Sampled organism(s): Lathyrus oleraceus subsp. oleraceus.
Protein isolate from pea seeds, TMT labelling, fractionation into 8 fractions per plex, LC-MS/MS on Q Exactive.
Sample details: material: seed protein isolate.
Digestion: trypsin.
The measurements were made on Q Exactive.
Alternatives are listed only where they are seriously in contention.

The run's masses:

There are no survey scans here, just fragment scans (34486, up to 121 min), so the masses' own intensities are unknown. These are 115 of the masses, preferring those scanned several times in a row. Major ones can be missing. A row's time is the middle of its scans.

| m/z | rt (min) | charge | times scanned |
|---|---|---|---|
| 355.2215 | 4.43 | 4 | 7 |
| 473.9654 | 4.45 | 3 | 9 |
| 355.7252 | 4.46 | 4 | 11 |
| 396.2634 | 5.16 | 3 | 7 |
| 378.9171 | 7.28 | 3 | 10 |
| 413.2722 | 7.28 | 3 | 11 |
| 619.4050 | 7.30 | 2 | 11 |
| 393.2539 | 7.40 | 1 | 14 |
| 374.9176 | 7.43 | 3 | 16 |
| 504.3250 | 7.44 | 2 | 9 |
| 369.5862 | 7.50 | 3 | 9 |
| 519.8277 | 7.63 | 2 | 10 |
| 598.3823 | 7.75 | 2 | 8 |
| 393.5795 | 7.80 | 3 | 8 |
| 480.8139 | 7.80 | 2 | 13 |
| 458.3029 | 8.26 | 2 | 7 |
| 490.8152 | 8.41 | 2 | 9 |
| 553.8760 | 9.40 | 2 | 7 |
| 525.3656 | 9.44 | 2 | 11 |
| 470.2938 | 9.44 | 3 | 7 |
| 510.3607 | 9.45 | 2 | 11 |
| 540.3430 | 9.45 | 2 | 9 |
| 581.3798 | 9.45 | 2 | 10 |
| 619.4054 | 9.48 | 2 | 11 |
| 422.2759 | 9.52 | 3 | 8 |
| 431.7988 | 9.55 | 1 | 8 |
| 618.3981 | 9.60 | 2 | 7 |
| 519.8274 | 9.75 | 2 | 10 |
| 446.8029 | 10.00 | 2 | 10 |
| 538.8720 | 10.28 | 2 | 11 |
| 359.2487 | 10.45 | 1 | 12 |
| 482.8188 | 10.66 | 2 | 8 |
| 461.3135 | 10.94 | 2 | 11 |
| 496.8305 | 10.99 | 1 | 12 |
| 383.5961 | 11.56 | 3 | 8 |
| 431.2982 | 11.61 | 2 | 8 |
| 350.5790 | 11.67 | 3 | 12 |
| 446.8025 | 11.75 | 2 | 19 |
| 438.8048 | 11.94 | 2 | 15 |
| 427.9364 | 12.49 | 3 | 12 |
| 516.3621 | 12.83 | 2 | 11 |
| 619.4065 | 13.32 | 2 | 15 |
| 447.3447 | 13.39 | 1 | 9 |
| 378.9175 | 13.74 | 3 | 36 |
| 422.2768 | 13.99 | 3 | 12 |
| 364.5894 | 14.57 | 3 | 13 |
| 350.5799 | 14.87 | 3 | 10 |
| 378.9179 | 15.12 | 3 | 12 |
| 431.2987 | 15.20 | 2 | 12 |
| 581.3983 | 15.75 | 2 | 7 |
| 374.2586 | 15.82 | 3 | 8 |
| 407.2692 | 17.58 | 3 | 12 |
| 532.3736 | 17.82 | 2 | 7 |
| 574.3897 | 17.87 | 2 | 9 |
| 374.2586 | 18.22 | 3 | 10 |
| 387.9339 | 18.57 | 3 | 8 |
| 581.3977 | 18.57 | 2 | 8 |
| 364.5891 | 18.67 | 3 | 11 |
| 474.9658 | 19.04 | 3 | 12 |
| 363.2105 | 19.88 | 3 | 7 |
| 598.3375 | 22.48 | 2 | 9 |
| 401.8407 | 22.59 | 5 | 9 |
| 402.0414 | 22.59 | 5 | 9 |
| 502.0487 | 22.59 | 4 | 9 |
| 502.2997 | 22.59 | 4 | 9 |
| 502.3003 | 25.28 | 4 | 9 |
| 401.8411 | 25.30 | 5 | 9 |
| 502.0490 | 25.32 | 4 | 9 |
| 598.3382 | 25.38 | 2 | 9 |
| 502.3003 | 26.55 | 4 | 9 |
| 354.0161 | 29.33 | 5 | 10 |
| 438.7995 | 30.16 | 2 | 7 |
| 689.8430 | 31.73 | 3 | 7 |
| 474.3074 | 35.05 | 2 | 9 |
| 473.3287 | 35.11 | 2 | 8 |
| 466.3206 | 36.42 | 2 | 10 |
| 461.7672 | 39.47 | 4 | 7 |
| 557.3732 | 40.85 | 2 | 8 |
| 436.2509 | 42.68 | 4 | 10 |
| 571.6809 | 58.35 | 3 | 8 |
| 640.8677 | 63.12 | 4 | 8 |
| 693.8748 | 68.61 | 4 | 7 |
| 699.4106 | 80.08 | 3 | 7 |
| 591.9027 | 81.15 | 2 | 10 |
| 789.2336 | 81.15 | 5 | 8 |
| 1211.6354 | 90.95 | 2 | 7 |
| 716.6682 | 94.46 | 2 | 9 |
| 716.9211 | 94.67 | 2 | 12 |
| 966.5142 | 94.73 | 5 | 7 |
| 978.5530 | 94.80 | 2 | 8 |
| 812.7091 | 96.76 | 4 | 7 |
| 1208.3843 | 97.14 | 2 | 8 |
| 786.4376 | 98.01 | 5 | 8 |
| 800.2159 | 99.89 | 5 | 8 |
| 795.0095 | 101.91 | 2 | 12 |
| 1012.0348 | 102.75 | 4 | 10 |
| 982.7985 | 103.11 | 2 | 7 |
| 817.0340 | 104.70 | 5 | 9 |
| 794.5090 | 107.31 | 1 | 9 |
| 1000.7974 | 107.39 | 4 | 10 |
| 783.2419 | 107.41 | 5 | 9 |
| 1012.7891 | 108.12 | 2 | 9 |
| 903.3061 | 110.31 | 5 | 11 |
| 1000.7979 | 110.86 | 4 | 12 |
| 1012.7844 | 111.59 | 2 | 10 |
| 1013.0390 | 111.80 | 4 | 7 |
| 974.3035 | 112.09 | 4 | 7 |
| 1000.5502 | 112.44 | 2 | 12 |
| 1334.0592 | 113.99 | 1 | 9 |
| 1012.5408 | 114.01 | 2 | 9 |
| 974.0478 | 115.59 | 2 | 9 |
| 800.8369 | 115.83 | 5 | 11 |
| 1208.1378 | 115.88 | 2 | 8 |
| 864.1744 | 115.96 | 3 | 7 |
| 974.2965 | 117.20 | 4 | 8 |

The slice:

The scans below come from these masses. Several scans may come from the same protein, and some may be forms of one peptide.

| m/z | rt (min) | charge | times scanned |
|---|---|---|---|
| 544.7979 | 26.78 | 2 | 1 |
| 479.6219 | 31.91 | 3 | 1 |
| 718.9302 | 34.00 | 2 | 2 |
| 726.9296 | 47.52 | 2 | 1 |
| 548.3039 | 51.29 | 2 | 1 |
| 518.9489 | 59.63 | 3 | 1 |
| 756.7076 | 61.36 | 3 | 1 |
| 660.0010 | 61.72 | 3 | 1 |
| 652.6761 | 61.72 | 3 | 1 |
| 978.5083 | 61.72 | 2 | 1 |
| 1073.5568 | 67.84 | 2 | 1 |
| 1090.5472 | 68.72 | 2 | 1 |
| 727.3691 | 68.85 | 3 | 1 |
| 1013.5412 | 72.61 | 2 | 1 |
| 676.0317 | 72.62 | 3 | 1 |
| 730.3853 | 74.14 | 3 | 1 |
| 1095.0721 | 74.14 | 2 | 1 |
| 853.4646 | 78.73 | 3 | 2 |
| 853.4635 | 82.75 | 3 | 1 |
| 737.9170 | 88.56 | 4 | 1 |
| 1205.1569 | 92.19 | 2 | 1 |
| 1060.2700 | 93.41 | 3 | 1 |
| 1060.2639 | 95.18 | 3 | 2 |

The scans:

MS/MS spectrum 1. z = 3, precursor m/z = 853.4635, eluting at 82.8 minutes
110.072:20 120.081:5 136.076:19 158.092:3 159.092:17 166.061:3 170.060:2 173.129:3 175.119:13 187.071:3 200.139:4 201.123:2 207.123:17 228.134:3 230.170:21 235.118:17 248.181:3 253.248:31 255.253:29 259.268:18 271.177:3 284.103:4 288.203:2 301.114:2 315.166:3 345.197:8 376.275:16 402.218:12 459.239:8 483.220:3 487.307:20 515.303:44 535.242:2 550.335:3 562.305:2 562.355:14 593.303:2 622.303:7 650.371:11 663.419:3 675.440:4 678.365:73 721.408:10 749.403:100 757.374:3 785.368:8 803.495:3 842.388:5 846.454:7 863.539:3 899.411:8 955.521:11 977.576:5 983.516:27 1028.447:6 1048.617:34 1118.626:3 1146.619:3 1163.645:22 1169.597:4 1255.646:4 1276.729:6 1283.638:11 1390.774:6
Best candidate: (+229.16)-N(+0.98)GIYAPHWNINANSLLYVIR [99%]
Labelled peaks:
- immonium H, 110.072
- immonium Y, 136.076
- y1-NH3+, 158.092
- immonium W, 159.092
- internal-SL-CO, 173.129
- y1+, 175.119
- internal-NI-CO, 200.139
- internal-SL, 201.123
- internal-PH-CO, 207.123
- internal-NI, 228.134
- whole tag, 230.170
- internal-PH, 235.118
- y2-NH3+, 271.177
- y2+, 288.203
- internal-NSL, 315.166
- b1+, 345.197
- b2+, 402.218
- a3+, 487.307
- b3+, 515.303
- internal-PHWN, 535.242
- y4+, 550.335
- a4+, 650.371
- y5+, 663.419
- b4+, 678.365
- a5+, 721.408
- b5+, 749.403
- b6+, 846.454
- y7+, 863.539
- a7+, 955.521
- y8+, 977.576
- b7+, 983.516
- y9+, 1048.617
- b8+, 1169.597
- a9+, 1255.646
- b9+, 1283.638

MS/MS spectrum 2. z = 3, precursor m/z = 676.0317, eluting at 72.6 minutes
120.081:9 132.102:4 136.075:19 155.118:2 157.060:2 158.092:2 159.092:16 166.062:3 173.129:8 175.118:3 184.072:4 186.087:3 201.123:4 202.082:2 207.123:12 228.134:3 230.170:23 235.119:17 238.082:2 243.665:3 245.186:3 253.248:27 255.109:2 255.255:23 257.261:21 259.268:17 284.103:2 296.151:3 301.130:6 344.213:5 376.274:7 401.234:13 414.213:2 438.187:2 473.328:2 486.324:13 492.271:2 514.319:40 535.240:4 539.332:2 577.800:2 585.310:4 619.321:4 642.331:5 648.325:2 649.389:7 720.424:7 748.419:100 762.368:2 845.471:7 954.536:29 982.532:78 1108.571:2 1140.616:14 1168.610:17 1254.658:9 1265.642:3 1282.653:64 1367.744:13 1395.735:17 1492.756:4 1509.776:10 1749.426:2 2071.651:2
Best candidate: (+229.16)-NGIYAPHWNINANSLL [99%]
Labelled peaks:
- y1+, 132.102
- immonium Y, 136.075
- internal-NA-CO, 158.092
- immonium W, 159.092
- internal-SL-CO, 173.129
- internal-NS-H2O, 184.072
- internal-NA, 186.087
- internal-SL, 201.123
- internal-NS, 202.082
- internal-PH-CO, 207.123
- internal-NI, 228.134
- whole tag, 230.170
- internal-PH, 235.119
- y2+, 245.186
- internal-WN, 301.130
- b1+, 344.213
- b2+, 401.234
- internal-WNI, 414.213
- internal-HWN, 438.187
- a3+, 486.324
- b3+, 514.319
- internal-PHWN, 535.240
- internal-PHWNI, 648.325
- a5+, 720.424
- b5+, 748.419
- internal-PHWNIN, 762.368
- b6+, 845.471
- a7+, 954.536
- b7+, 982.532
- a8+, 1140.616
- b8+, 1168.610
- a9+, 1254.658
- b9+, 1282.653
- a10+, 1367.744
- b10+, 1395.735
- b11-NH3+, 1492.756
- b11+, 1509.776

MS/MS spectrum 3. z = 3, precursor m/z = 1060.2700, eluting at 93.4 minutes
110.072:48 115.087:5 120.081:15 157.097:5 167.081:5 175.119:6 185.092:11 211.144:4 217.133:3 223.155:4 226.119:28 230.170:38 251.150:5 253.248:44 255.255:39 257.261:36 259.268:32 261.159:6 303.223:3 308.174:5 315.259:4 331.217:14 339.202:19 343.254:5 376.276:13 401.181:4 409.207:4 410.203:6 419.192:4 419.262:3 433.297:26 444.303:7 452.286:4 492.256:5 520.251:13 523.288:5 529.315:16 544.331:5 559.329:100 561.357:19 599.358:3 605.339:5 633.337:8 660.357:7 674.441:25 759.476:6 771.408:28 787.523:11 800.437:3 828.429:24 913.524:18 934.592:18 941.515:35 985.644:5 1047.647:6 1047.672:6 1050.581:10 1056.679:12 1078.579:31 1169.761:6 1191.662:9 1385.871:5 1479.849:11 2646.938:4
Best candidate: (+229.16)-TIDPN(+0.98)GLHLPSFSPSPQLIFIIQGK(+229.16) [98%]
Labelled peaks:
- immonium H, 110.072
- immonium F, 120.081
- internal-PS-CO, 157.097
- internal-PS-H2O, 167.081
- internal-PS, 185.092
- internal-LP, 211.144
- internal-LH-CO, 223.155
- internal-PQ, 226.119
- whole tag, 230.170
- internal-LH, 251.150
- internal-IF, 261.159
- a1+, 303.223
- internal-GLH, 308.174
- b1+, 331.217
- internal-PQL, 339.202
- y1+, 376.276
- internal-PSPQ, 410.203
- internal-PSFS, 419.192
- y2+, 433.297
- b2+, 444.303
- internal-PQLI, 452.286
- internal-PN(+0.98)GLH, 520.251
- internal-PSPQL, 523.288
- y3-NH3+, 544.331
- b3+, 559.329
- y3+, 561.357
- internal-PQLIF, 599.358
- internal-PN(+0.98)GLHL, 633.337
- y4+, 674.441
- b5+, 771.408
- y5+, 787.523
- a6+, 800.437
- b6+, 828.429
- a7+, 913.524
- y6+, 934.592
- b7+, 941.515
- y7+, 1047.672
- a8+, 1050.581
- b8+, 1078.579
- b9+, 1191.662
- y10+, 1385.871

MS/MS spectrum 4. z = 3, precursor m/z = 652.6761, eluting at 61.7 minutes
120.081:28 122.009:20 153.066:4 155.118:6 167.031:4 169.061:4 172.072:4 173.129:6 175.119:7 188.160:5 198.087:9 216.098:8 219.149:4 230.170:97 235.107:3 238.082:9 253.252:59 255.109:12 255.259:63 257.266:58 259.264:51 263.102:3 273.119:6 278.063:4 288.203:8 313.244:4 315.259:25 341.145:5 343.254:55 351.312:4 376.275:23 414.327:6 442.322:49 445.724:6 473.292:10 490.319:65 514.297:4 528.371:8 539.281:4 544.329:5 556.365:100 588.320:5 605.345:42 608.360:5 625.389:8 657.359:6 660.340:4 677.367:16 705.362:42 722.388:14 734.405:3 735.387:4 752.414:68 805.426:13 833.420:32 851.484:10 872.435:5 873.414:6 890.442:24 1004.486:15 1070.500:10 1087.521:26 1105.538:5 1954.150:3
Best candidate: [+229.1629]-IVNC[+45.9877]QGNTVFDNK[+229.1629] [90%]
Labelled peaks:
- immonium F, 120.081
- internal-GN, 172.072
- internal-NT-H2O, 198.087
- internal-NT, 216.098
- whole tag, 230.170
- internal-FD-CO, 235.107
- internal-GNT-H2O, 255.109
- internal-FD, 263.102
- internal-GNT, 273.119
- internal-C[+45.9877]Q, 278.063
- a1+, 315.259
- b1+, 343.254
- y1+, 376.275
- a2+, 414.327
- b2+, 442.322
- y2-NH3+, 473.292
- y2+, 490.319
- a3+, 528.371
- b3+, 556.365
- y3-NH3+, 588.320
- y3+, 605.345
- a4+, 677.367
- b4+, 705.362
- y4-H2O+, 734.405
- y4-NH3+, 735.387
- y4+, 752.414
- a5+, 805.426
- b5+, 833.420
- y5+, 851.484
- b6-H2O+, 872.435
- b6-NH3+, 873.414
- b6+, 890.442
- b7+, 1004.486
- b8-H2O+, 1087.521
- b8+, 1105.538

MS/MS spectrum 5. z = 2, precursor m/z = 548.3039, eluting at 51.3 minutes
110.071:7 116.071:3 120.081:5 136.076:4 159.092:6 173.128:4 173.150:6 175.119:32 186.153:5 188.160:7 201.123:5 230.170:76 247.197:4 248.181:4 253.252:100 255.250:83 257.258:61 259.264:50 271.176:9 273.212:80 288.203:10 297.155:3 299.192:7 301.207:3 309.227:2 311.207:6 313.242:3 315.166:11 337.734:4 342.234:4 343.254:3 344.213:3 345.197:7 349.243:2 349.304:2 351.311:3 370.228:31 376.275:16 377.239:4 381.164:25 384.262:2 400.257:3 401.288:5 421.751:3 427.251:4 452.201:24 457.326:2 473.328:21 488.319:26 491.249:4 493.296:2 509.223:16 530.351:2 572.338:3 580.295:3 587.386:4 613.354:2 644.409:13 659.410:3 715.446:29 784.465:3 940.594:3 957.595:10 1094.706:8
Best candidate: [+229.1629]-C[+47.9847]AGVSLIR [40%]
Labelled peaks:
- y1+, 175.119
- whole tag, 230.170
- y2-NH3+, 271.176
- y2+, 288.203
- internal-AGVS, 315.166
- b1+, 381.164
- y3-NH3+, 384.262
- y3+, 401.288
- b2+, 452.201
- y4+, 488.319
- b3+, 509.223
- y5+, 587.386
- y6+, 644.409
- y7+, 715.446

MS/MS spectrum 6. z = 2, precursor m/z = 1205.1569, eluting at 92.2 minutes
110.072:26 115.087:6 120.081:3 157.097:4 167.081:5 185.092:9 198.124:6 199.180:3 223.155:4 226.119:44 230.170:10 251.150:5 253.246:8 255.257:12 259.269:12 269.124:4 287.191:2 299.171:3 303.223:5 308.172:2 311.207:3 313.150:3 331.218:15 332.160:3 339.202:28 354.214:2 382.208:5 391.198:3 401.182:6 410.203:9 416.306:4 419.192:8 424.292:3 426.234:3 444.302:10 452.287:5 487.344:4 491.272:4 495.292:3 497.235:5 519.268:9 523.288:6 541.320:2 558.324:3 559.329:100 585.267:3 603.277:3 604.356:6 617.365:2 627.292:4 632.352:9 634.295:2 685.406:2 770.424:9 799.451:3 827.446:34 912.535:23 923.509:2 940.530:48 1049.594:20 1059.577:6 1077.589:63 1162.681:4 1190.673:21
Against scan 3, the neutral mass is about 769.49 Da lighter. The peaks in common include that scan's b1+, b2+ and b3+.
Best candidate: (+229.16)-TIDPNGLHLPSFSPSPQLIF [90%]
Labelled peaks:
- immonium H, 110.072
- immonium F, 120.081
- internal-PS-CO, 157.097
- internal-PS-H2O, 167.081
- internal-PS, 185.092
- internal-PQ-CO, 198.124
- internal-LH-CO, 223.155
- internal-PQ, 226.119
- whole tag, 230.170
- internal-LH, 251.150
- internal-PNG, 269.124
- a1+, 303.223
- internal-GLH, 308.172
- internal-SPQ, 313.150
- b1+, 331.218
- internal-PSF, 332.160
- internal-PQL, 339.202
- internal-PNGL, 382.208
- internal-PSPQ, 410.203
- a2+, 416.306
- internal-PSFS, 419.192
- internal-SPQL, 426.234
- b2+, 444.302
- internal-PQLI, 452.287
- internal-PNGLH, 519.268
- internal-PSPQL, 523.288
- b3-H2O+, 541.320
- b3+, 559.329
- internal-PSFSPS, 603.277
- y5+, 617.365
- internal-PNGLHL, 632.352
- b5+, 770.424
- a6+, 799.451
- b6+, 827.446
- a7+, 912.535
- b7-NH3+, 923.509
- b7+, 940.530
- a8+, 1049.594
- b8-H2O+, 1059.577
- b8+, 1077.589
- a9+, 1162.681
- b9+, 1190.673

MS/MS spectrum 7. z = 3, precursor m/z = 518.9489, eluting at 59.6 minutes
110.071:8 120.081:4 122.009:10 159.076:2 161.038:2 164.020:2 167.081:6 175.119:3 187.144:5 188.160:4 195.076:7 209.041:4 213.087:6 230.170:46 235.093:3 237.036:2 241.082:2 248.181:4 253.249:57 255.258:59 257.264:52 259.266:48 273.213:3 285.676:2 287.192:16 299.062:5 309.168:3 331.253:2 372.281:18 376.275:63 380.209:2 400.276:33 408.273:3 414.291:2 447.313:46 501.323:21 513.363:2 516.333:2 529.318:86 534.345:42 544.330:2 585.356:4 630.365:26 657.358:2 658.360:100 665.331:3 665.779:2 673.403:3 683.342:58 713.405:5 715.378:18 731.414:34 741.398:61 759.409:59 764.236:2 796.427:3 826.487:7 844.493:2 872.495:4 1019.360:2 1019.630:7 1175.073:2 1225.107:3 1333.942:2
Best candidate: [+229.1629]-GLEETIC[+45.9877]SAK[+229.1629] [90%]
Labelled peaks:
- internal-SA, 159.076
- internal-C[+45.9877]S-CO, 209.041
- whole tag, 230.170
- internal-C[+45.9877]S, 237.036
- b1+, 287.192
- a2+, 372.281
- y1+, 376.275
- b2+, 400.276
- y2+, 447.313
- a3+, 501.323
- y3-H2O+, 516.333
- b3+, 529.318
- y3+, 534.345
- a4+, 630.365
- b4+, 658.360
- y4-H2O+, 665.331
- y4+, 683.342
- a5+, 731.414
- b5-H2O+, 741.398
- b5+, 759.409
- y5+, 796.427
- a6+, 844.493
- b6+, 872.495

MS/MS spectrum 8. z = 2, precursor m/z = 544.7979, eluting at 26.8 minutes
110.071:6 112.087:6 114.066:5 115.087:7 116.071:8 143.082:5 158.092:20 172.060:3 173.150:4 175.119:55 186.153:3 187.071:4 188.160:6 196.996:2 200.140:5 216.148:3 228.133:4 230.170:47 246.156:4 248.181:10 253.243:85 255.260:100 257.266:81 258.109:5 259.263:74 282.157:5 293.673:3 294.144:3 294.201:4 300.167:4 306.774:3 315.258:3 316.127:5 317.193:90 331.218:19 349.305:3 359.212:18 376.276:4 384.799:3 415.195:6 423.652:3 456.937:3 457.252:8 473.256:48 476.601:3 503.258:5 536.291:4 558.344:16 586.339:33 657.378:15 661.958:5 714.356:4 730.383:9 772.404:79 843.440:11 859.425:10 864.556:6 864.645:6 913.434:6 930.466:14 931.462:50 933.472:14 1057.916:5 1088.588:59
Best candidate: (+229.16)-ENIADAAR [99%]
Labelled peaks:
- immonium R-NH3, 112.087
- y1-NH3+, 158.092
- y1+, 175.119
- whole tag, 230.170
- y2+, 246.156
- internal-ADA, 258.109
- y3-NH3+, 300.167
- y3+, 317.193
- a1+, 331.218
- b1+, 359.212
- y4-NH3+, 415.195
- b2+, 473.256
- y5+, 503.258
- p-NH3++, 536.291
- a3+, 558.344
- b3+, 586.339
- b4+, 657.378
- y7+, 730.383
- b5+, 772.404
- b6+, 843.440
- p+, 1088.588

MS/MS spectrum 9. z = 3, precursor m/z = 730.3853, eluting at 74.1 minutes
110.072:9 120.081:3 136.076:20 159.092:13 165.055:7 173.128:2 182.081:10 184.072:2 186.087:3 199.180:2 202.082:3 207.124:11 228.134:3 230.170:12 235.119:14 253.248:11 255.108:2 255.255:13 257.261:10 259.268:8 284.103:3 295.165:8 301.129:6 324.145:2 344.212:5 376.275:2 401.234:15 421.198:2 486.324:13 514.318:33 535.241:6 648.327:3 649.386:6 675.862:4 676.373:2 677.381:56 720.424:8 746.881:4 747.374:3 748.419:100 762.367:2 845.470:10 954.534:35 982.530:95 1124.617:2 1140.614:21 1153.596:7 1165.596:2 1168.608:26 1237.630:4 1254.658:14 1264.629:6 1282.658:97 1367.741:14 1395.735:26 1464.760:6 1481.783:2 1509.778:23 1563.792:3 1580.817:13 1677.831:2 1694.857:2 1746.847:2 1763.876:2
Against scan 2, this peptide measures about 163.06 Da heavier. Shared peaks include scan 2's b3+, b5+, b6+, b7+, b8+, b9+, b10+ and b11+. Shifted by that mass: that scan's y1+ to 295.165 (y2+ here).
Best candidate: (+229.16)-NGIYAPHWNINANSLLY [99%]
Labelled peaks:
- immonium H, 110.072
- immonium Y, 136.076
- immonium W, 159.092
- y1+, 182.081
- internal-NS-H2O, 184.072
- internal-NA, 186.087
- internal-NS, 202.082
- internal-PH-CO, 207.124
- internal-NI, 228.134
- whole tag, 230.170
- internal-PH, 235.119
- y2+, 295.165
- internal-WN, 301.129
- internal-HW, 324.145
- b1+, 344.212
- b2+, 401.234
- internal-PHW, 421.198
- a3+, 486.324
- b3+, 514.318
- internal-PHWN, 535.241
- internal-PHWNI, 648.327
- a4+, 649.386
- b4+, 677.381
- a5+, 720.424
- b11-NH3++, 746.881
- b5+, 748.419
- internal-PHWNIN, 762.367
- b6+, 845.470
- a7+, 954.534
- b7+, 982.530
- a8+, 1140.614
- b8+, 1168.608
- a9+, 1254.658
- b9+, 1282.658
- a10+, 1367.741
- b10+, 1395.735
- a11+, 1481.783
- b11+, 1509.778
- b12-NH3+, 1563.792
- b12+, 1580.817
- b13-NH3+, 1677.831
- b13+, 1694.857
- b14-H2O+, 1763.876

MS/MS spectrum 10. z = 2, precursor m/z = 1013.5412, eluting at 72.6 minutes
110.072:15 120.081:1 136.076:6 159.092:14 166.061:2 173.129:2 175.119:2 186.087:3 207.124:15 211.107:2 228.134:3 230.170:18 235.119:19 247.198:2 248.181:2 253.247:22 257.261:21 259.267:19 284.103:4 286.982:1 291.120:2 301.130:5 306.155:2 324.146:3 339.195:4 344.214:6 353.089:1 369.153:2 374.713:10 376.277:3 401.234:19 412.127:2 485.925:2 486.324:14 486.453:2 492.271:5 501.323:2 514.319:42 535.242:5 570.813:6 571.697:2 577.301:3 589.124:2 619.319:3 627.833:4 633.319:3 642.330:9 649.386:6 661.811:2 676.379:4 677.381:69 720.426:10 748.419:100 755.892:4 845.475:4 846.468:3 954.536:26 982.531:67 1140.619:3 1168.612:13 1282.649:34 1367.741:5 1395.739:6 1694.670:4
The same neutral mass as scan 2, in a different charge state and at about the same time. The peaks in common include scan 2's b2+, b3+, b5+, b6+, b7+, b8+, b9+ and b10+.
Best candidate: (+229.16)-NGIYAPHWNINANSLL [99%]
Labelled peaks:
- immonium H, 110.072
- immonium Y, 136.076
- immonium W, 159.092
- internal-NA, 186.087
- internal-PH-CO, 207.124
- internal-NI, 228.134
- whole tag, 230.170
- internal-PH, 235.119
- internal-WN, 301.130
- internal-APH, 306.155
- internal-HW, 324.146
- b1+, 344.214
- b2+, 401.234
- a3+, 486.324
- b3+, 514.319
- internal-PHWN, 535.242
- b9-NH3++, 633.319
- a4+, 649.386
- b4+, 677.381
- a5+, 720.426
- b5+, 748.419
- b6+, 845.475
- a7+, 954.536
- b7+, 982.531
- a8+, 1140.619
- b8+, 1168.612
- b9+, 1282.649
- a10+, 1367.741
- b10+, 1395.739

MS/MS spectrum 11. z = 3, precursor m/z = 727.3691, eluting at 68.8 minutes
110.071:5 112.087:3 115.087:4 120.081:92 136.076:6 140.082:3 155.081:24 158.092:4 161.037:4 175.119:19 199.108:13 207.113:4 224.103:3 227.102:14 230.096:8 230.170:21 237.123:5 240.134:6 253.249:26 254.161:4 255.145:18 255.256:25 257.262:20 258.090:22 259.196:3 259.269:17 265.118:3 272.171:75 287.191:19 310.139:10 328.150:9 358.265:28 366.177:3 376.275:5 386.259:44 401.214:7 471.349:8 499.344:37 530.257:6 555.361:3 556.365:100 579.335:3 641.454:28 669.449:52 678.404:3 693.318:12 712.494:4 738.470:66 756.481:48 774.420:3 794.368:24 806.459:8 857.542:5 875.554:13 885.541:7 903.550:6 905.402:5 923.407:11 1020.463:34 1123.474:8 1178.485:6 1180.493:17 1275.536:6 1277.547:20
Best candidate: [+229.1629]-GVLGLSFPGCPETYEEPR [90%]
Labelled peaks:
- immonium R-NH3, 112.087
- immonium F, 120.081
- immonium Y, 136.076
- internal-PG, 155.081
- y1-NH3+, 158.092
- internal-GC, 161.037
- y1+, 175.119
- internal-PE-CO, 199.108
- internal-PE, 227.102
- whole tag, 230.170
- internal-TY-CO, 237.123
- y2-H2O+, 254.161
- y2-NH3+, 255.145
- internal-PGC, 258.090
- a1+, 259.196
- internal-TY, 265.118
- y2+, 272.171
- b1+, 287.191
- internal-PET-H2O, 310.139
- internal-PET, 328.150
- a2+, 358.265
- b2+, 386.259
- y3+, 401.214
- a3+, 471.349
- b3+, 499.344
- y4+, 530.257
- b4+, 556.365
- a5+, 641.454
- b5+, 669.449
- y5+, 693.318
- b6-H2O+, 738.470
- b6+, 756.481
- y6+, 794.368
- a7+, 875.554
- b7-H2O+, 885.541
- b7+, 903.550
- y7-H2O+, 905.402
- y7+, 923.407
- y8+, 1020.463
- y9+, 1123.474
- y10+, 1180.493
- y11+, 1277.547

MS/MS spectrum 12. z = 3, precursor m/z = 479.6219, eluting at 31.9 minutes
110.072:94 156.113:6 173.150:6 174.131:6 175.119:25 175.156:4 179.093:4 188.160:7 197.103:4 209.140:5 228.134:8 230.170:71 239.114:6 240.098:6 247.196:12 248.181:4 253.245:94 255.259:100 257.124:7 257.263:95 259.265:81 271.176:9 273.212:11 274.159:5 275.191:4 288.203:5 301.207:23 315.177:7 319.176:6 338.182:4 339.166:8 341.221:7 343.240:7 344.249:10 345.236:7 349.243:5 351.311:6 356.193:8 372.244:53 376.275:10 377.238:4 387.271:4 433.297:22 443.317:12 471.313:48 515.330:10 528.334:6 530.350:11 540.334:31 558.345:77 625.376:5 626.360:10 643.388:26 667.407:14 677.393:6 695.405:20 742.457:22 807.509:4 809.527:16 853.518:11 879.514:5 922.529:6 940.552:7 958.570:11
Best candidate: (+229.16)-AAVSHVQQVLR [99%]
Labelled peaks:
- immonium H, 110.072
- y1+, 175.119
- internal-VQ, 228.134
- whole tag, 230.170
- internal-QQ, 257.124
- y2-NH3+, 271.176
- a1+, 273.212
- y2+, 288.203
- b1+, 301.207
- a2+, 344.249
- internal-VQQ, 356.193
- b2+, 372.244
- y3+, 387.271
- a3+, 443.317
- b3+, 471.313
- y4+, 515.330
- a4+, 530.350
- b4-H2O+, 540.334
- b4+, 558.345
- y5-NH3+, 626.360
- y5+, 643.388
- a5+, 667.407
- b5-H2O+, 677.393
- b5+, 695.405
- y6+, 742.457
- y7+, 879.514
- b7+, 922.529

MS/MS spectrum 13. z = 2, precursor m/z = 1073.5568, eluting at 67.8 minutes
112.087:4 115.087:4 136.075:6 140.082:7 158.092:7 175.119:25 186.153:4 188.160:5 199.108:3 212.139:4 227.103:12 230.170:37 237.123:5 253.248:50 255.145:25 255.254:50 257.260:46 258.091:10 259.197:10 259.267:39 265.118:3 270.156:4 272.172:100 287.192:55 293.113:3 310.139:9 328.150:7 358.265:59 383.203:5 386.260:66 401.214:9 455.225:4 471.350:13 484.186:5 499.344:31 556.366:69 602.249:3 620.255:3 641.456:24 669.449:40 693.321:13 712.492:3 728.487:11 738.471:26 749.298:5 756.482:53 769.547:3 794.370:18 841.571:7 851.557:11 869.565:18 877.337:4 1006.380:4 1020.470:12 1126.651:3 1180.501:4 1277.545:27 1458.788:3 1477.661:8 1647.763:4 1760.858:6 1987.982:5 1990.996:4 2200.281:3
Best candidate: [+229.1629]-GVLGLSLPGCPETYEEPR [90%]
Labelled peaks:
- immonium R-NH3, 112.087
- immonium Y, 136.075
- y1-NH3+, 158.092
- y1+, 175.119
- internal-PE-CO, 199.108
- internal-PE, 227.103
- whole tag, 230.170
- internal-TY-CO, 237.123
- y2-NH3+, 255.145
- internal-PGC, 258.091
- a1+, 259.197
- internal-TY, 265.118
- y2+, 272.172
- b1+, 287.192
- internal-YE, 293.113
- internal-PET-H2O, 310.139
- internal-PET, 328.150
- a2+, 358.265
- y3-H2O+, 383.203
- b2+, 386.260
- y3+, 401.214
- a3+, 471.350
- internal-PGCPE, 484.186
- b3+, 499.344
- b4+, 556.366
- internal-PETYE, 620.255
- a5+, 641.456
- b5+, 669.449
- y5+, 693.321
- a6+, 728.487
- b6-H2O+, 738.471
- internal-PETYEE, 749.298
- b6+, 756.482
- y6+, 794.370
- a7+, 841.571
- b7-H2O+, 851.557
- b7+, 869.565
- y8+, 1020.470
- b10+, 1126.651
- y10+, 1180.501
- y11+, 1277.545
- y13+, 1477.661
- y15+, 1647.763
- y16+, 1760.858

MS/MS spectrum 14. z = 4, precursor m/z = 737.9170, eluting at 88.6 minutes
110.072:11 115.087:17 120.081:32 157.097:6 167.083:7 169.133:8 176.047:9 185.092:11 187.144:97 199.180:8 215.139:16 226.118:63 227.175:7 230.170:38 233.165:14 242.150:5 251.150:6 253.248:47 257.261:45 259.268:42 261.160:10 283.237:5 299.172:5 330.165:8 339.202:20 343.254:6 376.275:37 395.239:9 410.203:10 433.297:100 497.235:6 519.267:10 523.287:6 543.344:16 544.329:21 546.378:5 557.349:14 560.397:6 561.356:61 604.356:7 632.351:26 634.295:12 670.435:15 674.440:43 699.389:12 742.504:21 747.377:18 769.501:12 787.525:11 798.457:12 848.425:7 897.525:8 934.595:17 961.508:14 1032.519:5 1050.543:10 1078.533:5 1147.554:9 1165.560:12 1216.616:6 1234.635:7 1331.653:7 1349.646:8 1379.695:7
Compared with scan 3, the neutral mass is about 230.15 Da lighter. Recurring here: that scan's y1+, y2+, y3+, y4+, y5+ and y6+. Shifted by that mass: that scan's b8+ to 848.425, b9+ to 961.508.
Best candidate: TIDPNGLHLPSFSPSPQLIFIIQGK(+229.16) [90%]
Labelled peaks:
- immonium H, 110.072
- immonium F, 120.081
- internal-PS-CO, 157.097
- internal-PS-H2O, 167.083
- internal-PS, 185.092
- a2+, 187.144
- internal-LI-CO, 199.180
- b2+, 215.139
- internal-PQ, 226.118
- internal-LI, 227.175
- whole tag, 230.170
- internal-IF-CO, 233.165
- internal-QL, 242.150
- internal-LH, 251.150
- internal-IF, 261.160
- internal-IQG, 299.172
- b3+, 330.165
- internal-PQL, 339.202
- y1+, 376.275
- internal-PSPQ, 410.203
- y2+, 433.297
- internal-PNGLH, 519.267
- internal-PSPQL, 523.287
- y3-H2O+, 543.344
- y3-NH3+, 544.329
- y3+, 561.356
- internal-PNGLHL, 632.351
- y4+, 674.440
- y5+, 787.525
- b8+, 848.425
- y6+, 934.595
- b9+, 961.508
- b13+, 1379.695

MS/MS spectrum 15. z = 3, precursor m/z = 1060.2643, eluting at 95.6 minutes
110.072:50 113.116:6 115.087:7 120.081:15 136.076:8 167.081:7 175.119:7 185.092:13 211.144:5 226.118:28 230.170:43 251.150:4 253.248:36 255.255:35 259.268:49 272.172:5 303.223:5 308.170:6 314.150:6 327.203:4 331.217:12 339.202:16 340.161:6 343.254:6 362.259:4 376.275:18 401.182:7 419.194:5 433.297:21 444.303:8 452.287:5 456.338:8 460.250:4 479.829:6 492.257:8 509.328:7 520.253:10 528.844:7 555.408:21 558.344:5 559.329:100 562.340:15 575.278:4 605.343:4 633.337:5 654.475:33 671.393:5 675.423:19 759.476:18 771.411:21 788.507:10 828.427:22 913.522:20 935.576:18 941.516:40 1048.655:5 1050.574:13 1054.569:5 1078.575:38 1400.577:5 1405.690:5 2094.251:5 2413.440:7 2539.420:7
Best candidate: (+229.16)-TIDPN(+0.98)GLHLPSFSPSPQLIFIIQGK(+229.16) [45%]; or (+229.16)-TIDPNGLHLPSFSPSPQLIFIIQ(+0.98)GK(+229.16) [45%]
The doubt is over which residue is modified.
Labelled peaks, assuming the first:
- immonium H, 110.072
- immonium F, 120.081
- whole tag, 230.170
- a1+, 303.223
- internal-GLH, 308.170
- b1+, 331.217
- internal-PQL, 339.202
- y1+, 376.275
- internal-PSFS, 419.194
- y2+, 433.297
- b2+, 444.303
- internal-PQLI, 452.287
- internal-PN(+0.98)GLH, 520.253
- b3+, 559.329
- internal-PN(+0.98)GLHL, 633.337
- b5+, 771.411
- b6+, 828.427
- a7+, 913.522
- b7+, 941.516
- a8+, 1050.574
- b8+, 1078.575

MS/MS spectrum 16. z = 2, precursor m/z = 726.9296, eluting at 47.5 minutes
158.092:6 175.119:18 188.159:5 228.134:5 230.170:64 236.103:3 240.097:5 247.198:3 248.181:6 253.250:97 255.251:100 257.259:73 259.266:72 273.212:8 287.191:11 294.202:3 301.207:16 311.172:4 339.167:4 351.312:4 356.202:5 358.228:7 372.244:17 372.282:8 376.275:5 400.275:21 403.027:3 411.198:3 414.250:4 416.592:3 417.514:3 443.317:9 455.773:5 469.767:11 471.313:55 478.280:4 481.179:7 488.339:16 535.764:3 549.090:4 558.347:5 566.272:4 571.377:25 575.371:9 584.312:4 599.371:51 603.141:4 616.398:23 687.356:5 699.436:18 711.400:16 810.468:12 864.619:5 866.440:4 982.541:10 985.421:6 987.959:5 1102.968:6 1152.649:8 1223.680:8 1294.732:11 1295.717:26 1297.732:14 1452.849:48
Relative to scan 12, this peptide measures about 16.00 Da heavier. The peaks in common include that scan's b1+, b2+, b3+, b4+ and y1+. Moved by the same mass: scan 12's b5+ to 711.400.
Best candidate: (+229.16)-AAVSH(+15.99)VQQVLR [90%]
Labelled peaks:
- y1-NH3+, 158.092
- y1+, 175.119
- whole tag, 230.170
- a1+, 273.212
- b1+, 301.207
- b5++, 356.202
- b2+, 372.244
- a3+, 443.317
- b7++, 469.767
- b3+, 471.313
- b4+, 558.347
- b5+, 711.400
- b6+, 810.468
- y8+, 982.541
- y10+, 1152.649
- p+, 1452.849

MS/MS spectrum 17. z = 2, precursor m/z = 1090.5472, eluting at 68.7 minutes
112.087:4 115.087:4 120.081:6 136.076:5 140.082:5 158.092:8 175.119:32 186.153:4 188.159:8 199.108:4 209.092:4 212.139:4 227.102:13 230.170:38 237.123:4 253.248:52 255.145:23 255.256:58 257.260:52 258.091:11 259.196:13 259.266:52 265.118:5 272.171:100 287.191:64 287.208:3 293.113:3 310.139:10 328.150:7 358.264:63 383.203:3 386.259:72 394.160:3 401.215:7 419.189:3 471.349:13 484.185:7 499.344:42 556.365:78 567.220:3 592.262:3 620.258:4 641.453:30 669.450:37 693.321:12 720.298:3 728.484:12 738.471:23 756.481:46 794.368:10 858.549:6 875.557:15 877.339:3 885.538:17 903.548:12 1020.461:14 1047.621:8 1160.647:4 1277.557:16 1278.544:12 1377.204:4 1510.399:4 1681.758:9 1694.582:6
Same neutral mass as scan 11, in a different charge state and at about the same time. Shared peaks include scan 11's b7+, y1+, y2+, y3+, y5+, y6+, y8+ and y11+.
Best candidate: [+229.1629]-GVLGLSFPGCPETYEEPR [90%]
Labelled peaks:
- immonium R-NH3, 112.087
- immonium F, 120.081
- immonium Y, 136.076
- y1-NH3+, 158.092
- y1+, 175.119
- internal-PE-CO, 199.108
- internal-PE-H2O, 209.092
- internal-PE, 227.102
- whole tag, 230.170
- internal-TY-CO, 237.123
- y2-NH3+, 255.145
- internal-PGC, 258.091
- a1+, 259.196
- internal-TY, 265.118
- y2+, 272.171
- b1+, 287.191
- internal-YE, 293.113
- internal-PET-H2O, 310.139
- internal-PET, 328.150
- a2+, 358.264
- y3-H2O+, 383.203
- b2+, 386.259
- internal-ETY, 394.160
- y3+, 401.215
- a3+, 471.349
- internal-PGCPE, 484.185
- b3+, 499.344
- b4+, 556.365
- internal-PETYE, 620.258
- a5+, 641.453
- b5+, 669.450
- y5+, 693.321
- a6+, 728.484
- b6-H2O+, 738.471
- b6+, 756.481
- y6+, 794.368
- a7+, 875.557
- b7-H2O+, 885.538
- b7+, 903.548
- y8+, 1020.461
- y11+, 1277.557
- y15+, 1681.758

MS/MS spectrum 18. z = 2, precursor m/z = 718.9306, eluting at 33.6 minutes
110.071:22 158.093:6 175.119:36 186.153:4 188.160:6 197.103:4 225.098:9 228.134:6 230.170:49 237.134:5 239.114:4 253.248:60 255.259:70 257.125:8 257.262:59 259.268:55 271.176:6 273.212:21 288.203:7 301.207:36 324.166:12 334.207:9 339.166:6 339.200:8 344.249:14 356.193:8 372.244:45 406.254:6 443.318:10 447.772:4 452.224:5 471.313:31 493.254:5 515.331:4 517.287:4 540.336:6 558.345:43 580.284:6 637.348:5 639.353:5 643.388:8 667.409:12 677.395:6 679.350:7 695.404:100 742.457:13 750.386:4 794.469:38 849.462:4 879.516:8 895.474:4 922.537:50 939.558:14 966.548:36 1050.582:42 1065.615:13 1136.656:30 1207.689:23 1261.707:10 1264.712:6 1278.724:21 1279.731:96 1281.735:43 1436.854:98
Same neutral mass as scan 12, at another charge, but 2 min later. Recurring here: that scan's b5+, b7+, y1+, y2+, y4+, y5+, y6+ and y7+.
Best candidate: (+229.16)-AAVSHVQQVLR [99%]
Labelled peaks:
- immonium H, 110.071
- y1-NH3+, 158.093
- y1+, 175.119
- internal-SH-CO, 197.103
- internal-SH, 225.098
- internal-VQ, 228.134
- whole tag, 230.170
- internal-HV, 237.134
- internal-QQ, 257.125
- y2-NH3+, 271.176
- a1+, 273.212
- y2+, 288.203
- b1+, 301.207
- internal-VSH, 324.166
- b5-H2O++, 339.200
- a2+, 344.249
- internal-VQQ, 356.193
- b2+, 372.244
- a3+, 443.318
- internal-SHVQ, 452.224
- b3+, 471.313
- internal-HVQQ, 493.254
- y4+, 515.331
- b8-NH3++, 517.287
- b4-H2O+, 540.336
- b4+, 558.345
- y5+, 643.388
- a5+, 667.409
- b5-H2O+, 677.395
- b5+, 695.404
- y6+, 742.457
- b6+, 794.469
- y7+, 879.516
- b7+, 922.537
- y8+, 966.548
- b8+, 1050.582
- y9+, 1065.615
- y10+, 1136.656
- p+, 1436.854

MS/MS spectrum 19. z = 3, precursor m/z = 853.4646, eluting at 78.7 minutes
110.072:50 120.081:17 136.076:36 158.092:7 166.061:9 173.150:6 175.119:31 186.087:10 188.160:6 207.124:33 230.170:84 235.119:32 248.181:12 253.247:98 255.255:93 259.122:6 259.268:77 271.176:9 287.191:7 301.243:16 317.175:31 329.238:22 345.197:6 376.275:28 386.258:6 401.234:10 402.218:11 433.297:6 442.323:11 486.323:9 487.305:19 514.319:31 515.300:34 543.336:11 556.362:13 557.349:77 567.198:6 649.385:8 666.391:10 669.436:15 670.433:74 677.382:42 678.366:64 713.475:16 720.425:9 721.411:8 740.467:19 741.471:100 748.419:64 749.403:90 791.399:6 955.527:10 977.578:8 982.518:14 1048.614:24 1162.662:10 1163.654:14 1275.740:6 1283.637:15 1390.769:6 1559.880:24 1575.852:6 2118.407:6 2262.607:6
The same precursor as scan 1, but 4 min earlier. The peaks in common include scan 1's b2+, b3+, b4+, b5+, b9+, y1+, y8+ and y9+.
Best candidate: (+229.16)-N(+0.98)GIYAPHWNINANSLLYVIR [55%]; or (+229.16)-NGIYAPHWN(+0.98)INANSLLYVIR [40%]
The doubt is over which residue is modified.
Labelled peaks, assuming the first:
- immonium H, 110.072
- immonium Y, 136.076
- y1-NH3+, 158.092
- y1+, 175.119
- whole tag, 230.170
- y2-NH3+, 271.176
- b1+, 345.197
- b2+, 402.218
- a3+, 487.305
- b3+, 515.300
- b4+, 678.366
- a5+, 721.411
- b5+, 749.403
- b12++, 791.399
- y8+, 977.578
- y9+, 1048.614
- y10+, 1162.662
- y11+, 1275.740
- b9+, 1283.637
- y13+, 1575.852

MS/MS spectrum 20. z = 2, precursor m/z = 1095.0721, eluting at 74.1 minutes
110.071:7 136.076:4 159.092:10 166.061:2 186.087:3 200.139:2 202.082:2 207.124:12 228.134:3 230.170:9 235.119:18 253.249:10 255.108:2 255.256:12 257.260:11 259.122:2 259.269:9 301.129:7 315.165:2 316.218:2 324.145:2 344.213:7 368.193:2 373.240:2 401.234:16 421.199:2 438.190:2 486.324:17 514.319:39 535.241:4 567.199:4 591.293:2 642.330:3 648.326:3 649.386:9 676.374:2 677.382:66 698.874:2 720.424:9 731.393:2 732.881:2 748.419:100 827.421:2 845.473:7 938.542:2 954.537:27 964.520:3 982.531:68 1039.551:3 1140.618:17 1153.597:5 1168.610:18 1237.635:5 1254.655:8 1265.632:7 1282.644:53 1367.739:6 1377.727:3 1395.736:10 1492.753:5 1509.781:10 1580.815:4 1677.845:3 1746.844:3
Same neutral mass as scan 9, in a different charge state and at about the same time. Shared peaks include scan 9's b5+, b6+, b7+, b8+, b9+, b10+, b11+ and b12+.
Best candidate: (+229.16)-NGIYAPHWNINANSLLY [99%]
Labelled peaks:
- immonium H, 110.071
- immonium Y, 136.076
- immonium W, 159.092
- internal-NA, 186.087
- internal-NI-CO, 200.139
- internal-NS, 202.082
- internal-PH-CO, 207.124
- internal-NI, 228.134
- whole tag, 230.170
- internal-PH, 235.119
- internal-WN, 301.129
- internal-NSL, 315.165
- a1+, 316.218
- internal-HW, 324.145
- b1+, 344.213
- a2+, 373.240
- b2+, 401.234
- internal-PHW, 421.199
- internal-HWN, 438.190
- a3+, 486.324
- b3+, 514.319
- internal-PHWN, 535.241
- internal-PHWNI, 648.326
- a4+, 649.386
- b4+, 677.382
- a5+, 720.424
- b5-NH3+, 731.393
- b5+, 748.419
- b6+, 845.473
- a7+, 954.537
- b7-H2O+, 964.520
- b7+, 982.531
- a8+, 1140.618
- b8+, 1168.610
- a9+, 1254.655
- b9-NH3+, 1265.632
- b9+, 1282.644
- a10+, 1367.739
- b10-H2O+, 1377.727
- b10+, 1395.736
- b11-NH3+, 1492.753
- b11+, 1509.781
- b12+, 1580.815
- b13-NH3+, 1677.845

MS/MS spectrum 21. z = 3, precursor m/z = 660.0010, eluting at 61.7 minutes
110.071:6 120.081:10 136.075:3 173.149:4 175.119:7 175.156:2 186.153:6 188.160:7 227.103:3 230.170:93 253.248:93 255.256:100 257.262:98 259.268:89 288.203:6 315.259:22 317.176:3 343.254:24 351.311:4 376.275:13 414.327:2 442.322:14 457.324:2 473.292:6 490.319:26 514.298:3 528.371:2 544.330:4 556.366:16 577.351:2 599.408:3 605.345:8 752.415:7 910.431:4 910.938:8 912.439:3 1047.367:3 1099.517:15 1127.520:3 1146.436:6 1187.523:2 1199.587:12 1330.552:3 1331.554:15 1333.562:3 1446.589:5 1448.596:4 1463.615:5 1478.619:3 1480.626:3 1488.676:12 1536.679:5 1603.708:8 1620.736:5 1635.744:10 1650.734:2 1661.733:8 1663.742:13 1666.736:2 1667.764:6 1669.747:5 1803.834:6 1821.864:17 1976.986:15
Best candidate: unassigned

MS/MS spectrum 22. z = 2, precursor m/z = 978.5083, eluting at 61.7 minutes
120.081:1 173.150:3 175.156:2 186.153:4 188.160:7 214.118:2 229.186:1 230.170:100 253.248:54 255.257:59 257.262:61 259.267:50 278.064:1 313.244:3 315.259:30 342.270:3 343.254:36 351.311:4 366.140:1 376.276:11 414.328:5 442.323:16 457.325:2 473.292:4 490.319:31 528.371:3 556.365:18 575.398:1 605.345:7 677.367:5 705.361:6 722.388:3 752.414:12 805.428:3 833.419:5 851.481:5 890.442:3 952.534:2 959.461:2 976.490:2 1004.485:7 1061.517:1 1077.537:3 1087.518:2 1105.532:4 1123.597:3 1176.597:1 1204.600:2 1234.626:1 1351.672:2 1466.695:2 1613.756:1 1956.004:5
Same neutral mass as scan 4, at another charge and at about the same time. Recurring here: that scan's b6+, b7+, b8+, y1+, y2+, y3+, y4+ and y5+.
Best candidate: [+229.1629]-IVNC[+45.9877]QGNTVFDNK[+229.1629] [90%]
Labelled peaks:
- immonium F, 120.081
- whole tag, 230.170
- a1+, 315.259
- b1+, 343.254
- y1+, 376.276
- a2+, 414.328
- b2+, 442.323
- y2-NH3+, 473.292
- y2+, 490.319
- a3+, 528.371
- b3+, 556.365
- y3+, 605.345
- a4+, 677.367
- b4+, 705.361
- y4+, 752.414
- a5+, 805.428
- b5+, 833.419
- y5+, 851.481
- b6+, 890.442
- y6+, 952.534
- a7+, 976.490
- b7+, 1004.485
- a8+, 1077.537
- b8-H2O+, 1087.518
- b8+, 1105.532
- y8+, 1123.597
- b9+, 1204.600
- y9-NH3+, 1234.626
- b10+, 1351.672
- b11+, 1466.695
- y12+, 1613.756
- p+, 1956.004

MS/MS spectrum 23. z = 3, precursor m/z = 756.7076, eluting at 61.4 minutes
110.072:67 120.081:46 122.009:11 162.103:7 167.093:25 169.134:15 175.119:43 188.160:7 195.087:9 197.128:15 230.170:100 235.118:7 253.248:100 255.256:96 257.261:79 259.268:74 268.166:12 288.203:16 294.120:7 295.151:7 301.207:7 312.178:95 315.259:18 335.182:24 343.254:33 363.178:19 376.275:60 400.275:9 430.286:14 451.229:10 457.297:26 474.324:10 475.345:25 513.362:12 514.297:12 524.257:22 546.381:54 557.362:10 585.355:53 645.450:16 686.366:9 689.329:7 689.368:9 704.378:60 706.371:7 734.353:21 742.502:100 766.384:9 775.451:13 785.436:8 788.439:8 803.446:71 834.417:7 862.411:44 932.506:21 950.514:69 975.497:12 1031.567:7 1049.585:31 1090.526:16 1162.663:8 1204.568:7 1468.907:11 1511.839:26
Best candidate: [+229.1629]-LNQC[+45.9877]QLDNINALEPDHR [90%]
Labelled peaks:
- immonium H, 110.072
- y1+, 175.119
- whole tag, 230.170
- y2-NH3+, 295.151
- y2+, 312.178
- a1+, 315.259
- b1+, 343.254
- b2+, 457.297
- y4+, 524.257
- a3+, 557.362
- b3+, 585.355
- b4+, 734.353
- y6+, 766.384
- a5+, 834.417
- b5+, 862.411
- b6+, 975.497
- b7+, 1090.526
- b8+, 1204.568

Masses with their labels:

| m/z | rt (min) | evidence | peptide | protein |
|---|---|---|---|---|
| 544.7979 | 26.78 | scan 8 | (+229.16)-ENIADAAR | LEGJ |
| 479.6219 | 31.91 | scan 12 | (+229.16)-AAVSHVQQVLR | a variant or close relative of LEGJ |
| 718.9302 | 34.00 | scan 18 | (+229.16)-AAVSHVQQVLR | a variant or close relative of LEGJ |
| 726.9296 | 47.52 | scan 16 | (+229.16)-AAVSH(+15.99)VQQVLR | a variant or close relative of LEGJ |
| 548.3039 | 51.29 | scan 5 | [+229.1629]-C[+47.9847]AGVSLIR (only a guess) | LEGJ, if the peptide is right |
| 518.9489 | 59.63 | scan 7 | [+229.1629]-GLEETIC[+45.9877]SAK[+229.1629] | LEGJ (or a close relative) |
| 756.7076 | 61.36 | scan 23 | [+229.1629]-LNQC[+45.9877]QLDNINALEPDHR | a variant or close relative of LEGJ |
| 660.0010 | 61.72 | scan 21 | not assigned | - |
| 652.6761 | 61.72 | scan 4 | [+229.1629]-IVNC[+45.9877]QGNTVFDNK[+229.1629] | LEGJ |
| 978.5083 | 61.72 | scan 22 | [+229.1629]-IVNC[+45.9877]QGNTVFDNK[+229.1629] | LEGJ |
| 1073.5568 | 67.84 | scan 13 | [+229.1629]-GVLGLSLPGCPETYEEPR | a variant or close relative of LEGJ |
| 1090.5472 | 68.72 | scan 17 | [+229.1629]-GVLGLSFPGCPETYEEPR | LEGJ |
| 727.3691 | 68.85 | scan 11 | [+229.1629]-GVLGLSFPGCPETYEEPR | LEGJ |
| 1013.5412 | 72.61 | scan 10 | (+229.16)-NGIYAPHWNINANSLL | LEGJ (or a close relative) |
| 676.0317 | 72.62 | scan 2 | (+229.16)-NGIYAPHWNINANSLL | LEGJ (or a close relative) |
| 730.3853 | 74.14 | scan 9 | (+229.16)-NGIYAPHWNINANSLLY | LEGJ (or a close relative) |
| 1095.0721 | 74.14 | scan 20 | (+229.16)-NGIYAPHWNINANSLLY | LEGJ (or a close relative) |
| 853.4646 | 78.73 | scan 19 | (+229.16)-N(+0.98)GIYAPHWNINANSLLYVIR (site uncertain) | LEGJ (or a close relative) |
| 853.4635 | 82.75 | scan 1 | (+229.16)-N(+0.98)GIYAPHWNINANSLLYVIR | LEGJ (or a close relative) |
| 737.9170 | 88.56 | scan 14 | TIDPNGLHLPSFSPSPQLIFIIQGK(+229.16) | LEGJ |
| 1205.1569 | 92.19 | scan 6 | (+229.16)-TIDPNGLHLPSFSPSPQLIF | LEGJ |
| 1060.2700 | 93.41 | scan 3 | (+229.16)-TIDPN(+0.98)GLHLPSFSPSPQLIFIIQGK(+229.16) | LEGJ |
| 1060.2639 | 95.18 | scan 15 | (+229.16)-TIDPN(+0.98)GLHLPSFSPSPQLIFIIQGK(+229.16) (site uncertain) | LEGJ |

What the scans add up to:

- Scans 1, 2, 3, 4, 6, 7, 8, 9, 10, 11, 12, 13, 14, 15, 16, 17, 18, 19, 20, 22 and 23: 12 peptides of Legumin J (LEGJ, P05692) or of its close relatives. Scan 5 may belong here too.